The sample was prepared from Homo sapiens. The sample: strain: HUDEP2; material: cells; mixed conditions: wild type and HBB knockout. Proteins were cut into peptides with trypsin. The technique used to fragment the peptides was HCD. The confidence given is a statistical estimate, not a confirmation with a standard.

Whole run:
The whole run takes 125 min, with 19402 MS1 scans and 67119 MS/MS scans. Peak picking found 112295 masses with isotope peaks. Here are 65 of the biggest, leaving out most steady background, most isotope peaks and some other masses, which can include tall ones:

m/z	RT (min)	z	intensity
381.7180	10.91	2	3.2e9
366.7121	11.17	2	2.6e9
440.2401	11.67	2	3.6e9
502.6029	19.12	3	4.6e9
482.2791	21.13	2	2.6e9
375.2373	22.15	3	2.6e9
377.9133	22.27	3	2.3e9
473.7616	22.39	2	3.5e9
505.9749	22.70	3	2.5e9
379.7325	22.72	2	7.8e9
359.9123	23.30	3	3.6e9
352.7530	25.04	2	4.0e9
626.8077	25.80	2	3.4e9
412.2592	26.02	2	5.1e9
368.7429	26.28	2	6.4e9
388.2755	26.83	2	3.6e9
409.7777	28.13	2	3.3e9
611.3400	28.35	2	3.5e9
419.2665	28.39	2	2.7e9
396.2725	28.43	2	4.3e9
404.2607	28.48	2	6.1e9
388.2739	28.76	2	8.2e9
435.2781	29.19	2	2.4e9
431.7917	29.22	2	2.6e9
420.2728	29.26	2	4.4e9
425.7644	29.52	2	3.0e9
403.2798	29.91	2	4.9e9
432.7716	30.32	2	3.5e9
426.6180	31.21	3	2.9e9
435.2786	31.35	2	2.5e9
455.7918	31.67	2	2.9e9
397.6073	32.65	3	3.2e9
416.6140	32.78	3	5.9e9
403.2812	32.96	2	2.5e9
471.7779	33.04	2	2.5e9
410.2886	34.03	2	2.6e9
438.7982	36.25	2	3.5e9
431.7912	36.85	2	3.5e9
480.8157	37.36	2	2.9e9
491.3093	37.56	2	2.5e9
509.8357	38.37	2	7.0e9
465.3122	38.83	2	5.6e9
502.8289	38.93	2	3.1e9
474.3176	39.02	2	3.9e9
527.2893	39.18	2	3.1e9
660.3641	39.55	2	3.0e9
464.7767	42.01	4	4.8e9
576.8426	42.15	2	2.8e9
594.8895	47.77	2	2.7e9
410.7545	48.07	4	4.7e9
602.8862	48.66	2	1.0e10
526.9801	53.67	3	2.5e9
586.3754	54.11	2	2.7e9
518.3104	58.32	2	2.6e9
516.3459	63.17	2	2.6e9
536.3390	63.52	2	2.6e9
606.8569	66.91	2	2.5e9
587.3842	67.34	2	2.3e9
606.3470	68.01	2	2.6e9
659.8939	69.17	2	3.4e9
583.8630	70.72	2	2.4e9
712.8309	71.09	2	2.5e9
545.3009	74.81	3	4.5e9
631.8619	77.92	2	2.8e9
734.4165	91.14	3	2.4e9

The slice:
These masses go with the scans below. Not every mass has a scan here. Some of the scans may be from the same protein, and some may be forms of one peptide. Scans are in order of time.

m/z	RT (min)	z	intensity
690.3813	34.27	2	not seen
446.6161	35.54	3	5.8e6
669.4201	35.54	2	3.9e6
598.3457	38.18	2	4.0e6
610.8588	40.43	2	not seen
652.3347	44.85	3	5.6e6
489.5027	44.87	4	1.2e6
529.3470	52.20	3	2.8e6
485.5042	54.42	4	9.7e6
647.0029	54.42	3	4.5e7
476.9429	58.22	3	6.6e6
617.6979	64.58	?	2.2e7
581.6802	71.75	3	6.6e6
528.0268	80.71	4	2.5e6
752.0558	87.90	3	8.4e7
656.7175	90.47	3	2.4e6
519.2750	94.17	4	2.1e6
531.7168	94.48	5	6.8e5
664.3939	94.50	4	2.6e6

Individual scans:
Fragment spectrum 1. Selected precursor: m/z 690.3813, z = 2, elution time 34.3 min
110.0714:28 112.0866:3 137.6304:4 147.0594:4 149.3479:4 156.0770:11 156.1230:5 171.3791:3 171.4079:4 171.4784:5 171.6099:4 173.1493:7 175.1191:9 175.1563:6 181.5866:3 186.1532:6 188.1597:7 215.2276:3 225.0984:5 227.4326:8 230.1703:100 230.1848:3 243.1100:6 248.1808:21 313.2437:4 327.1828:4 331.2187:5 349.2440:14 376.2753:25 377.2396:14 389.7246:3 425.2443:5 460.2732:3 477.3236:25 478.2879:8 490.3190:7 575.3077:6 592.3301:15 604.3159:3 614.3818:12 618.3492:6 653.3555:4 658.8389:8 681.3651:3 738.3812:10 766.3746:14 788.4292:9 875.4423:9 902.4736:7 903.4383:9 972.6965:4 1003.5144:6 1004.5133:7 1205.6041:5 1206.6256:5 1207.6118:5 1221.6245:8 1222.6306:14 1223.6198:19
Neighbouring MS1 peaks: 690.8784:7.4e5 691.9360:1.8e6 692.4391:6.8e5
Best candidate: [+229.1629]-FTNC[+71.0371]HTK[+229.1629]
ID confidence: 90%
Peak labels: H immonium at 110.0714; tag ion at 230.1703; a1 at 349.2440; y1 at 376.2753; b1 at 377.2396; b2-18 at 460.2732; y2 at 477.3236; b2 at 478.2879; b3-17 at 575.3077; b3 at 592.3301; y3 at 614.3818; a4 at 738.3812; b4 at 766.3746; y4 at 788.4292; a5 at 875.4423; y5 at 902.4736; b5 at 903.4383; y6 at 1003.5144; y6 13C at 1004.5133

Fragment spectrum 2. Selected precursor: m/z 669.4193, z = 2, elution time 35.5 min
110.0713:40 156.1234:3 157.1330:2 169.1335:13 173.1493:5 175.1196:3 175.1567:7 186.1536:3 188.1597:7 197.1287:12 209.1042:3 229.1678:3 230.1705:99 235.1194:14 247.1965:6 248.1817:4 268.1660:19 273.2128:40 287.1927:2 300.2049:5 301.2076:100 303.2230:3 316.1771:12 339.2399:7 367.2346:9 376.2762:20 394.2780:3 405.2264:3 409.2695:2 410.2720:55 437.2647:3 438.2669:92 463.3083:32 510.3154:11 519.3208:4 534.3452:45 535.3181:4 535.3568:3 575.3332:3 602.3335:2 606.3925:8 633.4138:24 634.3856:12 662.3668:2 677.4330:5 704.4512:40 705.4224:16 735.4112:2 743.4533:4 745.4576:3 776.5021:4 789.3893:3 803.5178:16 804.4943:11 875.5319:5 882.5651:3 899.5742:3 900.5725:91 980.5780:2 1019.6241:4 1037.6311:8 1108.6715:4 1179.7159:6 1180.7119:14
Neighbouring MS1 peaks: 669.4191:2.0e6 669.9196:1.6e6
Best candidate: [TMT6plex]-AHPVAVASK[TMT6plex]
ID confidence: 99%
Peak labels: H immonium at 110.0713; int PV-28 at 169.1335; int PV at 197.1287; tag ion at 230.1705; int HP at 235.1194; int PVA at 268.1660; a1 at 273.2128; b1 at 301.2076; int PVAV at 367.2346; y1 at 376.2762; int HPVA at 405.2264; a2 at 410.2720; b2 at 438.2669; y2 at 463.3083; y8-18^2 at 510.3154; y8^2 at 519.3208; y3 at 534.3452; b3 at 535.3181; a4 at 606.3925; y4 at 633.4138; b4 at 634.3856; a5 at 677.4330; y5 at 704.4512; b5 at 705.4224; a6 at 776.5021; y6 at 803.5178; b6 at 804.4943; b7 at 875.5319; y7-18 at 882.5651; y7 at 900.5725; y8-18 at 1019.6241; y8 at 1037.6311

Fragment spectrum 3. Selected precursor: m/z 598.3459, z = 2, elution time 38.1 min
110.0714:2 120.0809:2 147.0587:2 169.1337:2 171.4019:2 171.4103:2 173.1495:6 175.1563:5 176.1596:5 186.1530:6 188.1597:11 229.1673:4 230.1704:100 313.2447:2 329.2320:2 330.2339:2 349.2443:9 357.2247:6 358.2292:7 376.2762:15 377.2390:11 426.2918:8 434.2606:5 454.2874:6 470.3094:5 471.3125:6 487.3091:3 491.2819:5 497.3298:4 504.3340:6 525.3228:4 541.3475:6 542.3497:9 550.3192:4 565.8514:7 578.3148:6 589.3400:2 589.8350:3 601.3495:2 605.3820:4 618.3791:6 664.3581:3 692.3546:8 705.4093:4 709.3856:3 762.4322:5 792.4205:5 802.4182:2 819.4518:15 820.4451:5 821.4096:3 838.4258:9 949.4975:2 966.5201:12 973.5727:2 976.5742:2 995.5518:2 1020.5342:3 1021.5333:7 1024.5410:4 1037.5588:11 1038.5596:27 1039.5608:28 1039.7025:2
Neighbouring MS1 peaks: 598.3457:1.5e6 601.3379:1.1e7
Best candidate: [TMT6plex]-FGGSNQK[TMT6plex]
ID confidence: 99%
Peak labels: F immonium at 120.0809; tag ion at 230.1704; a1 at 349.2443; y1 at 376.2762; b1 at 377.2390; b2 at 434.2606; y2-17 at 487.3091; b3 at 491.2819; y2 at 504.3340; a4 at 550.3192; b4 at 578.3148; parent-18^2 at 589.3400; parent-17^2 at 589.8350; y3-17 at 601.3495; y3 at 618.3791; a5 at 664.3581; b5 at 692.3546; y4 at 705.4093; y5 at 762.4322; y6 at 819.4518

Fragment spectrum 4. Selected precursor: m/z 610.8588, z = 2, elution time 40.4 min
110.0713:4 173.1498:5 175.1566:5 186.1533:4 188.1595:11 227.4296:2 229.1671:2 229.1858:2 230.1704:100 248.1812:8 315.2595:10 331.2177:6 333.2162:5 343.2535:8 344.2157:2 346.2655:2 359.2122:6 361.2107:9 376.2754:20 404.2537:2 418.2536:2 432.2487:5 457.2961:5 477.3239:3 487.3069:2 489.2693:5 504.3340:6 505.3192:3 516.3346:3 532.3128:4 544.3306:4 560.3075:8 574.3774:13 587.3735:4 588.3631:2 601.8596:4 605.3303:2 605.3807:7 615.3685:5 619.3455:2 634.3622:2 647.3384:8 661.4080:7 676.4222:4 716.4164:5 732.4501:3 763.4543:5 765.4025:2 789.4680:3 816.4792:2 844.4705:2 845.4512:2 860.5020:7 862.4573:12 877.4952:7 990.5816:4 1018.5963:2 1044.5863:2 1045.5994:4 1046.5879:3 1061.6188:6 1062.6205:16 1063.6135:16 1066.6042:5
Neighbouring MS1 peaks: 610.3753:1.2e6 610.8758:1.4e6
Best candidate: [TMT6plex]-MAGASPTK[TMT6plex]
ID confidence: 99%
Peak labels: tag ion at 230.1704; a1 at 333.2162; b1 at 361.2107; y1 at 376.2754; a2 at 404.2537; b2 at 432.2487; y2 at 477.3239; b3 at 489.2693; a4 at 532.3128; b4 at 560.3075; y3 at 574.3774; a5 at 619.3455; b5 at 647.3384; y4 at 661.4080; y5 at 732.4501; y6 at 789.4680; y7 at 860.5020
Probably co-isolated: [TMT6plex]-LNSATQK[TMT6plex], charge 2, m/z 610.38; its peaks: b2 at 457.2961; y2 at 504.3340; b3 at 544.3306; y3 at 605.3807; b4 at 615.3685; y4 at 676.4222; b5 at 716.4164; y5 at 763.4543; b6 at 844.4705; y6 at 877.4952

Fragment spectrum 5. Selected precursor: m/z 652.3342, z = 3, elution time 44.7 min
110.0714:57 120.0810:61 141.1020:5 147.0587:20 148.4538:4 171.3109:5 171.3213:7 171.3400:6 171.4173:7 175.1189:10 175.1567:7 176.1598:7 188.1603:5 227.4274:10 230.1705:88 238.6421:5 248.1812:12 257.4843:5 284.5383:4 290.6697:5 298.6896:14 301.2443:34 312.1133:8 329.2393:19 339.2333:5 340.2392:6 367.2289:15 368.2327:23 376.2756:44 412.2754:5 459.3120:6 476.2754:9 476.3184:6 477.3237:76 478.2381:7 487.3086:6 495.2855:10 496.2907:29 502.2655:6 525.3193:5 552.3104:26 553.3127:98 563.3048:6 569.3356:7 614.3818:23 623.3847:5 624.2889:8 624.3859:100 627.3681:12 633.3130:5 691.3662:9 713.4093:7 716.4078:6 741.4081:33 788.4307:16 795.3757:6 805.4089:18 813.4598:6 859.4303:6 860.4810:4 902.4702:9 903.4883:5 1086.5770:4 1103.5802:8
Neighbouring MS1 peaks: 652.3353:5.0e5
Compared with scan 1, this peptide measures about 575.23 Da heavier. The peaks in common include scan 1's y1, y2, y3, y4 and y5.
Best candidate: [+229.1629]-VM[+15.9949]SQNFTNC[+71.0371]HTK[+229.1629]
ID confidence: 90%
Peak labels: H immonium at 110.0714; F immonium at 120.0810; tag ion at 230.1705; y3-18^2 at 298.6896; a1 at 301.2443; b1 at 329.2393; y1 at 376.2756; b2-64 at 412.2754; y2-18 at 459.3120; b2 at 476.2754; y2 at 477.3237; y6^2 at 502.2655; b3 at 563.3048; y3 at 614.3818; b4-64 at 627.3681; b4 at 691.3662; b5-64 at 741.4081; y4 at 788.4307; b5 at 805.4089; y5 at 902.4702

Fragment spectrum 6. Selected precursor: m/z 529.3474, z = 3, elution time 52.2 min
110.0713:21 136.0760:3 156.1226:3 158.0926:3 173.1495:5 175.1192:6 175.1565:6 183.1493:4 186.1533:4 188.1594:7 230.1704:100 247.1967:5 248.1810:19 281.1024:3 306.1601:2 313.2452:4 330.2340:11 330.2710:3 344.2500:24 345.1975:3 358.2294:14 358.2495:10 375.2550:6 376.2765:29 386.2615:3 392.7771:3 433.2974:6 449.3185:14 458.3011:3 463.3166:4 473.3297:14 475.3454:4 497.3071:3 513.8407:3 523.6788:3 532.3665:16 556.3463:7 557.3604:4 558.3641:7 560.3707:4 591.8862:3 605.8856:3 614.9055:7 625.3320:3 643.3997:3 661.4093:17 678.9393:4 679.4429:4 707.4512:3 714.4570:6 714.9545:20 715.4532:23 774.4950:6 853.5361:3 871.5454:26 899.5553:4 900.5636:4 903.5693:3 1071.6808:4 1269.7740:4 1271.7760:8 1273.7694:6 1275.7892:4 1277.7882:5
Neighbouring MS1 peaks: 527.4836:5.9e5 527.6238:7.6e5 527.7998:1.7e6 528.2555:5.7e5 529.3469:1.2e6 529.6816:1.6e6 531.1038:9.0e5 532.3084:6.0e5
Best candidate: [TMT6plex]-QK[TMT6plex]PIEGVK[TMT6plex]
ID confidence: 99%
Peak labels: tag ion at 230.1704; a1 at 330.2340; b1 at 358.2294; b2^2 at 358.2495; y1 at 376.2765; b4^2 at 463.3166; y2 at 475.3454; y3 at 532.3665; b6^2 at 556.3463; b7^2 at 605.8856; y7^2 at 614.9055; y4-18 at 643.3997; y4 at 661.4093; y5 at 774.4950; y6-18 at 853.5361; y6 at 871.5454

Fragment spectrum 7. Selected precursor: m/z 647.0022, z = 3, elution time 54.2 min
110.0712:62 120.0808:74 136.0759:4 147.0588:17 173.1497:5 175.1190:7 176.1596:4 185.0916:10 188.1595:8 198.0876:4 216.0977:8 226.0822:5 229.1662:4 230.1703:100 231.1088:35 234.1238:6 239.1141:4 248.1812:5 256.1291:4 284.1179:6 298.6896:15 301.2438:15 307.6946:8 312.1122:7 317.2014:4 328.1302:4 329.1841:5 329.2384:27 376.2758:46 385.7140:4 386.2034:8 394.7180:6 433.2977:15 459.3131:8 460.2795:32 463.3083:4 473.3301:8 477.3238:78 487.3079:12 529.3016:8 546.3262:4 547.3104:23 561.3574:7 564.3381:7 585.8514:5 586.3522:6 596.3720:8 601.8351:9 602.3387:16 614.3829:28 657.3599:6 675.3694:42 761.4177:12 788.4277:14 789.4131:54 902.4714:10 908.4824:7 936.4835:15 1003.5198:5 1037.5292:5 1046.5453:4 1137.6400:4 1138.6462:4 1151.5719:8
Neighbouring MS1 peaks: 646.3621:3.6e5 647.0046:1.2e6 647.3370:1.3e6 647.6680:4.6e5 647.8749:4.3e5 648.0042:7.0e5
Against scan 5, this peptide measures about 16.00 Da lighter. Recurring here: that scan's b1, y1, y2, y3, y4 and y5. Moved by the same mass: that scan's b2 to 460.2795, b3 to 547.3104, b4 to 675.3694, b5 to 789.4131.
Best candidate: [+229.1629]-VMSQNFTNC[+71.0371]HTK[+229.1629]
ID confidence: 90%
Peak labels: H immonium at 110.0712; F immonium at 120.0808; int SQ-18 at 198.0876; int SQ at 216.0977; tag ion at 230.1703; int HT at 239.1141; int C[+71.0371]H-28 at 284.1179; y3-18^2 at 298.6896; a1 at 301.2438; y3^2 at 307.6946; int C[+71.0371]H at 312.1122; b1 at 329.2384; y1 at 376.2758; y4-18^2 at 385.7140; y4-17^2 at 386.2034; y4^2 at 394.7180; y2-18 at 459.3131; b2 at 460.2795; y2 at 477.3238; b3-18 at 529.3016; b3 at 547.3104; y3-18 at 596.3720; y3 at 614.3829; b4-18 at 657.3599; b4 at 675.3694; a5 at 761.4177; y4 at 788.4277; b5 at 789.4131; y5 at 902.4714; a6 at 908.4824; b6 at 936.4835; y6 at 1003.5198; b7 at 1037.5292; b8 at 1151.5719

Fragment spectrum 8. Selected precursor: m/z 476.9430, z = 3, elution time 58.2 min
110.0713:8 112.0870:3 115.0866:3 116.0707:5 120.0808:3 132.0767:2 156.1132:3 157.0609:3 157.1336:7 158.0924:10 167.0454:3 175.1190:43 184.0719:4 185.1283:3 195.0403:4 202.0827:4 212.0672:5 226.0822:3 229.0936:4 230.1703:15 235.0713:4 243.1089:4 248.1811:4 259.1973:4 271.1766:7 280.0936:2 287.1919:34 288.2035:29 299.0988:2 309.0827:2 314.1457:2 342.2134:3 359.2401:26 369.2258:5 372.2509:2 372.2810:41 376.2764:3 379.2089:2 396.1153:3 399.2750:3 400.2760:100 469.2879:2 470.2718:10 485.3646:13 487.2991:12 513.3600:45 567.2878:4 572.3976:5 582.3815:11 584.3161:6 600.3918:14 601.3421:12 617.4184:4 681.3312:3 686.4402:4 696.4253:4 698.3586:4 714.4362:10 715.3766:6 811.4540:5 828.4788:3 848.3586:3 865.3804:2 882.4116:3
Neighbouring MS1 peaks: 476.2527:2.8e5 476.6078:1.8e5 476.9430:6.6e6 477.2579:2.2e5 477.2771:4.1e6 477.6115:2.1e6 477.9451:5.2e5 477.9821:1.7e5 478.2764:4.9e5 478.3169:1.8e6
Best candidate: [TMT6plex]-GLLSNNNQALR
ID confidence: 99%
Peak labels: R-17 immonium at 112.0870; int AL-28 at 157.1336; y1-17 at 158.0924; y1 at 175.1190; int SN-18 at 184.0719; int AL at 185.1283; int SN at 202.0827; int NN at 229.0936; tag ion at 230.1703; int NQ at 243.1089; a1 at 259.1973; y2-17 at 271.1766; b1 at 287.1919; y2 at 288.2035; int NQA at 314.1457; y3-17 at 342.2134; y3 at 359.2401; a2 at 372.2810; b2 at 400.2760; y4-18 at 469.2879; y4-17 at 470.2718; a3 at 485.3646; y4 at 487.2991; b3 at 513.3600; a4 at 572.3976; b4-18 at 582.3815; y5-17 at 584.3161; b4 at 600.3918; y5 at 601.3421; a5 at 686.4402; b5-18 at 696.4253; y6-17 at 698.3586; b5 at 714.4362; b6-17 at 811.4540; b6 at 828.4788

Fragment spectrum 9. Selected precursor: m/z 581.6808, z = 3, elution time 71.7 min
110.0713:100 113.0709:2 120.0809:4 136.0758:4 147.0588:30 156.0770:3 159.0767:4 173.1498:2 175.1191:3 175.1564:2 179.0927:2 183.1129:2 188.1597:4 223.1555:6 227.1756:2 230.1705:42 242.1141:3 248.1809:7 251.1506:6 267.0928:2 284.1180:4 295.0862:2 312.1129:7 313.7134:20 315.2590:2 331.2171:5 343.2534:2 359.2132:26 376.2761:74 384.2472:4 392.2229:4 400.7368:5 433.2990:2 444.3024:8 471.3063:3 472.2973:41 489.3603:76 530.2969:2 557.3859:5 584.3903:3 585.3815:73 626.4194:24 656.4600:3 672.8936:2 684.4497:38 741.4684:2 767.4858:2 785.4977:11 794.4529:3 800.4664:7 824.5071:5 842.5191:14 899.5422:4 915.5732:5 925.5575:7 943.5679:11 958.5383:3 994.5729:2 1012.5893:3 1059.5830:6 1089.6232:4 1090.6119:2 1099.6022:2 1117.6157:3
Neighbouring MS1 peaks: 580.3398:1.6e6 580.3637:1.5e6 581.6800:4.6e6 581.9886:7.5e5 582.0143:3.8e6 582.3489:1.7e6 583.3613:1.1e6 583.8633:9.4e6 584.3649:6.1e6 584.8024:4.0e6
Best candidate: [+229.1629]-EILVTGTC[+71.0371]HLK[+229.1629]
ID confidence: 90%
Peak labels: H immonium at 110.0713; int TG at 159.0767; int HL-28 at 223.1555; int IL at 227.1756; tag ion at 230.1705; int HL at 251.1506; int C[+71.0371]H-28 at 284.1180; int C[+71.0371]H at 312.1129; y3^2 at 313.7134; a1 at 331.2171; b1 at 359.2132; y1 at 376.2761; y4-17^2 at 392.2229; y4^2 at 400.7368; a2 at 444.3024; b2 at 472.2973; y2 at 489.3603; y7^2 at 530.2969; a3 at 557.3859; b3 at 585.3815; y3 at 626.4194; a4 at 656.4600; b4 at 684.4497; b5-18 at 767.4858; b5 at 785.4977; y4 at 800.4664; b6-18 at 824.5071; b6 at 842.5191; a7 at 915.5732; b7-18 at 925.5575; b7 at 943.5679; y6 at 958.5383; y7 at 1059.5830; a8 at 1089.6232; b8-18 at 1099.6022; b8 at 1117.6157

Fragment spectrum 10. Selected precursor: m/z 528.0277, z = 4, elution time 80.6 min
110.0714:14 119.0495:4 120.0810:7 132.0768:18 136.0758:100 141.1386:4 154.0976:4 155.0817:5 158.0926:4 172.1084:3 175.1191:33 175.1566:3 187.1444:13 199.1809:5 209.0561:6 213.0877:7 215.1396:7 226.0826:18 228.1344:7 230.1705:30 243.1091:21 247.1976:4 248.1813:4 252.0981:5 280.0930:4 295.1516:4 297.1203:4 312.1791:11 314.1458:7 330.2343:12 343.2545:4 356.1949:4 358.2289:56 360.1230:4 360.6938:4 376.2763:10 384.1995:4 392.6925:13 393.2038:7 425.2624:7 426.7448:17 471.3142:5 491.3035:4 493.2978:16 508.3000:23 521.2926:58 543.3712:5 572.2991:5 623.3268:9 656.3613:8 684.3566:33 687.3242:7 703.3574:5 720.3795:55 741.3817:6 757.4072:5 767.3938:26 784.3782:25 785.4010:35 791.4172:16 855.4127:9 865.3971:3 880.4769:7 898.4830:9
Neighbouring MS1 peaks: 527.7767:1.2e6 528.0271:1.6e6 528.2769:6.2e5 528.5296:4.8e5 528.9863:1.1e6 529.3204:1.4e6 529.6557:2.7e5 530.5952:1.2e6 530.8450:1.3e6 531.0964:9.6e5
Best candidate: [TMT6plex]-QYYTLLNQAPDM[Oxidation]LHR isolated at M+1
ID confidence: 99%
Peak labels: H immonium at 110.0714; Y immonium at 136.0758; y1-17 at 158.0926; y1 at 175.1191; int TL-28 at 187.1444; int PD at 213.0877; int TL at 215.1396; int LN at 228.1344; tag ion at 230.1705; int NQ at 243.1091; y2-17 at 295.1516; y2 at 312.1791; int NQA at 314.1458; a1 at 330.2343; int LNQ at 356.1949; b1 at 358.2289; int PDM[Oxidation] at 360.1230; y6-64^2 at 360.6938; y6^2 at 392.6925; y3 at 425.2624; a2 at 493.2978; y4-64 at 508.3000; b2 at 521.2926; y4 at 572.2991; y5-64 at 623.3268; a3 at 656.3613; b3 at 684.3566; y5 at 687.3242; y6-64 at 720.3795; a4 at 757.4072; b4-18 at 767.3938; y6 at 784.3782; b4 at 785.4010; y7-64 at 791.4172; y7 at 855.4127; b5-18 at 880.4769; b5 at 898.4830

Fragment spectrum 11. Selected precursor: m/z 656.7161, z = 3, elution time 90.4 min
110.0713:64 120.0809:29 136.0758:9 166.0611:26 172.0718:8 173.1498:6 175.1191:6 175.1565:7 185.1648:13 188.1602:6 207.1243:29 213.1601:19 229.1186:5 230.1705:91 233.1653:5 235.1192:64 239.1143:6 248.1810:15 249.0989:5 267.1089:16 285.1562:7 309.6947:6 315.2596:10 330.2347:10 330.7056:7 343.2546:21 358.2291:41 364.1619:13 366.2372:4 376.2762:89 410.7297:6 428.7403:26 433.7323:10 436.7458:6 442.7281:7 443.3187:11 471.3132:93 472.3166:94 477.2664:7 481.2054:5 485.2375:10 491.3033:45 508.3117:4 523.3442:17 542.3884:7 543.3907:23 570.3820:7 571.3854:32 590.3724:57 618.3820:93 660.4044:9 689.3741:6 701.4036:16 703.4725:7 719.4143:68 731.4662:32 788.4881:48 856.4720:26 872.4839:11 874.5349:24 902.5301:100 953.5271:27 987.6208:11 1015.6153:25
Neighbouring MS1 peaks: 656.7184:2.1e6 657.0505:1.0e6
Best candidate: [TMT6plex]-QLFIGNLPHEVDK[TMT6plex]
ID confidence: 99%
Peak labels: H immonium at 110.0713; F immonium at 120.0809; int GN at 172.0718; int PH-28 at 207.1243; int EV at 229.1186; tag ion at 230.1705; int PH at 235.1192; int HE-28 at 239.1143; int HE-18 at 249.0989; int HE at 267.1089; int IGN at 285.1562; a1 at 330.2347; b1 at 358.2291; int PHE at 364.1619; y1 at 376.2762; y5^2 at 428.7403; a2 at 443.3187; b2 at 471.3132; y6^2 at 477.2664; int HEVD at 481.2054; y2 at 491.3033; y3 at 590.3724; b3 at 618.3820; y4-18 at 701.4036; a4 at 703.4725; y4 at 719.4143; b4 at 731.4662; b5 at 788.4881; y5 at 856.4720; a6 at 874.5349; b6 at 902.5301; y6 at 953.5271; a7 at 987.6208; b7 at 1015.6153

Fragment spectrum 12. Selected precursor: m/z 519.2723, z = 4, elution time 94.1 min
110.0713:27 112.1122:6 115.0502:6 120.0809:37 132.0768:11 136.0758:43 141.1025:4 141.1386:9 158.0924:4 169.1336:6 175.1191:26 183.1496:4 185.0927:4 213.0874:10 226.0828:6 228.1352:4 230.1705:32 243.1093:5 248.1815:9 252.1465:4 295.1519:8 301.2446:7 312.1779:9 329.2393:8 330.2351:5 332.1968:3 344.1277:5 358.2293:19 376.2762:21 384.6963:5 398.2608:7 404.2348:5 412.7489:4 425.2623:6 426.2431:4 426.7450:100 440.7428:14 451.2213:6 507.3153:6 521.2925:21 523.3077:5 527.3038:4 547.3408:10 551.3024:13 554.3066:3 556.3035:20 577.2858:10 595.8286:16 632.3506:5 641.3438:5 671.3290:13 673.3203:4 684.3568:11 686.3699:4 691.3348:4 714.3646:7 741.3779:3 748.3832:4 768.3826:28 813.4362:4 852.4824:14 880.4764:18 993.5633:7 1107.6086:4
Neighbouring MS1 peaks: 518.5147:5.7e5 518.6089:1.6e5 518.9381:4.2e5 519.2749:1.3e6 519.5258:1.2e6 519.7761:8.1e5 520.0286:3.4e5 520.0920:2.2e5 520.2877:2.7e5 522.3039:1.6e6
Best candidate: [TMT6plex]-QYYT[Dehydrated]LLNQAPDMLHR
ID confidence: 85%
Other candidates: something unlisted [15%]
Peak labels: H immonium at 110.0713; Y immonium at 136.0758; y1-17 at 158.0924; y1 at 175.1191; tag ion at 230.1705; y2-17 at 295.1519; y2 at 312.1779; a1 at 330.2351; int PDM at 344.1277; b1 at 358.2293; y6^2 at 384.6963; y3 at 425.2623; b2 at 521.2925; y4 at 556.3035; y5 at 671.3290; b3 at 684.3568; y6 at 768.3826; a5 at 852.4824; b5 at 880.4764; b6 at 993.5633; b7 at 1107.6086

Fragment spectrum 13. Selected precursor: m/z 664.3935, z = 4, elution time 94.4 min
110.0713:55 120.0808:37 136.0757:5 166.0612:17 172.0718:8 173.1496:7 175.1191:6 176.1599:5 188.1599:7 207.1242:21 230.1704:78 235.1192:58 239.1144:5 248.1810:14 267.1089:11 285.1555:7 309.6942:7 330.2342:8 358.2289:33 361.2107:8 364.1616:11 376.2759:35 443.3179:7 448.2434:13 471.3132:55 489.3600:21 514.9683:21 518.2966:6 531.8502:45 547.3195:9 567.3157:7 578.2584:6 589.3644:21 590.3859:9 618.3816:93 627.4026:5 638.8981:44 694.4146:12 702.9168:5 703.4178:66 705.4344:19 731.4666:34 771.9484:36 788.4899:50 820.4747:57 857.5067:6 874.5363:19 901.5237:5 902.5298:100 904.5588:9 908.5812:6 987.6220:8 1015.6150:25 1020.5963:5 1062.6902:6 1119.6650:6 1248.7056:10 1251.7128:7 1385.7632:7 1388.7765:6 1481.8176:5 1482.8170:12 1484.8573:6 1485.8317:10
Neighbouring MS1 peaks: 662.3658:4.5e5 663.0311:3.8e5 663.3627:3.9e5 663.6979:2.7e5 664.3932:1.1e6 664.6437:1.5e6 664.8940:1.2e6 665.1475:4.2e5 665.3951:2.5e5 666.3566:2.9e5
Compared with scan 11, the neutral mass is about 686.42 Da heavier. Recurring here: that scan's b1, b2, b3, b4, b5, b6, b7 and y1. Moved by the same mass, divided by the ion's charge: scan 11's y5^2 to 771.9484 (y9^2 here), y6^2 to 820.4747 (y10^2 here).
Best candidate: [TMT6plex]-QLFIGNLPHEVDK[TMT6plex]SELK[TMT6plex]
ID confidence: 99%
Peak labels: H immonium at 110.0713; F immonium at 120.0808; int GN at 172.0718; int PH-28 at 207.1242; tag ion at 230.1704; int PH at 235.1192; int HE-28 at 239.1144; int HE at 267.1089; int IGN at 285.1555; a1 at 330.2342; b1 at 358.2289; int PHE at 364.1616; y1 at 376.2759; a2 at 443.3179; b2 at 471.3132; y2 at 489.3600; y9^3 at 514.9683; y5^2 at 531.8502; y10^3 at 547.3195; int PHEVD at 578.2584; y6^2 at 589.3644; a3 at 590.3859; b3 at 618.3816; y7^2 at 638.8981; y8-18^2 at 694.4146; y8^2 at 703.4178; y4 at 705.4344; b4 at 731.4666; y9^2 at 771.9484; b5 at 788.4899; y10^2 at 820.4747; a6 at 874.5363; b6 at 902.5298; a7 at 987.6220; b7 at 1015.6150; y5 at 1062.6902

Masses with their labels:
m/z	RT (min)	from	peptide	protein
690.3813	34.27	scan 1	[+229.1629]-FTNC[+71.0371]HTK[+229.1629]	G3BP1
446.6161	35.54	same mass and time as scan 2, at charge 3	[TMT6plex]-AHPVAVASK[TMT6plex]	MBD1
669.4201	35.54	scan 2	[TMT6plex]-AHPVAVASK[TMT6plex]	MBD1
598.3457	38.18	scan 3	[TMT6plex]-FGGSNQK[TMT6plex]	MBD1
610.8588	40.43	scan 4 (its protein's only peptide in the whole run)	[TMT6plex]-MAGASPTK[TMT6plex]	OS9 (rests on one peptide)
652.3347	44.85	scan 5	[+229.1629]-VM[+15.9949]SQNFTNC[+71.0371]HTK[+229.1629]	G3BP1
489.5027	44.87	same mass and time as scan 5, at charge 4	[+229.1629]-VM[+15.9949]SQNFTNC[+71.0371]HTK[+229.1629]	G3BP1
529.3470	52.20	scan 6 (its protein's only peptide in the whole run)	[TMT6plex]-QK[TMT6plex]PIEGVK[TMT6plex]	NUBPL (rests on one peptide)
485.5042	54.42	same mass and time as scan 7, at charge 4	[+229.1629]-VMSQNFTNC[+71.0371]HTK[+229.1629]	G3BP1
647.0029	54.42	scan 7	[+229.1629]-VMSQNFTNC[+71.0371]HTK[+229.1629]	G3BP1
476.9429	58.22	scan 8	[TMT6plex]-GLLSNNNQALR	G3BP1
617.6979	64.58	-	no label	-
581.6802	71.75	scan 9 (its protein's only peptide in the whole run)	[+229.1629]-EILVTGTC[+71.0371]HLK[+229.1629]	SRRD (rests on one peptide)
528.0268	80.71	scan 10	[TMT6plex]-QYYTLLNQAPDM[Oxidation]LHR isolated at M+1	G3BP1
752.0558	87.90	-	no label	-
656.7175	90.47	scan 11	[TMT6plex]-QLFIGNLPHEVDK[TMT6plex]	G3BP1
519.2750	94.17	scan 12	[TMT6plex]-QYYT[Dehydrated]LLNQAPDMLHR	G3BP1
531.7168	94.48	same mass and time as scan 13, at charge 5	[TMT6plex]-QLFIGNLPHEVDK[TMT6plex]SELK[TMT6plex]	G3BP1
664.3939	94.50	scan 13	[TMT6plex]-QLFIGNLPHEVDK[TMT6plex]SELK[TMT6plex]	G3BP1

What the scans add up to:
- Scans 1, 5, 7, 8, 10, 11, 12 and 13: 6 peptides of Ras GTPase-activating protein-binding protein 1 (G3BP1, Q13283). These scans cover residues 18-32, 65-76, 96-106 and 341-357 of its 466 residues.
- Scans 2 and 3: 2 peptides of Methyl-CpG-binding domain protein 1 (MBD1, Q9UIS9). These scans cover residues 76-84 and 362-368 of its 605 residues.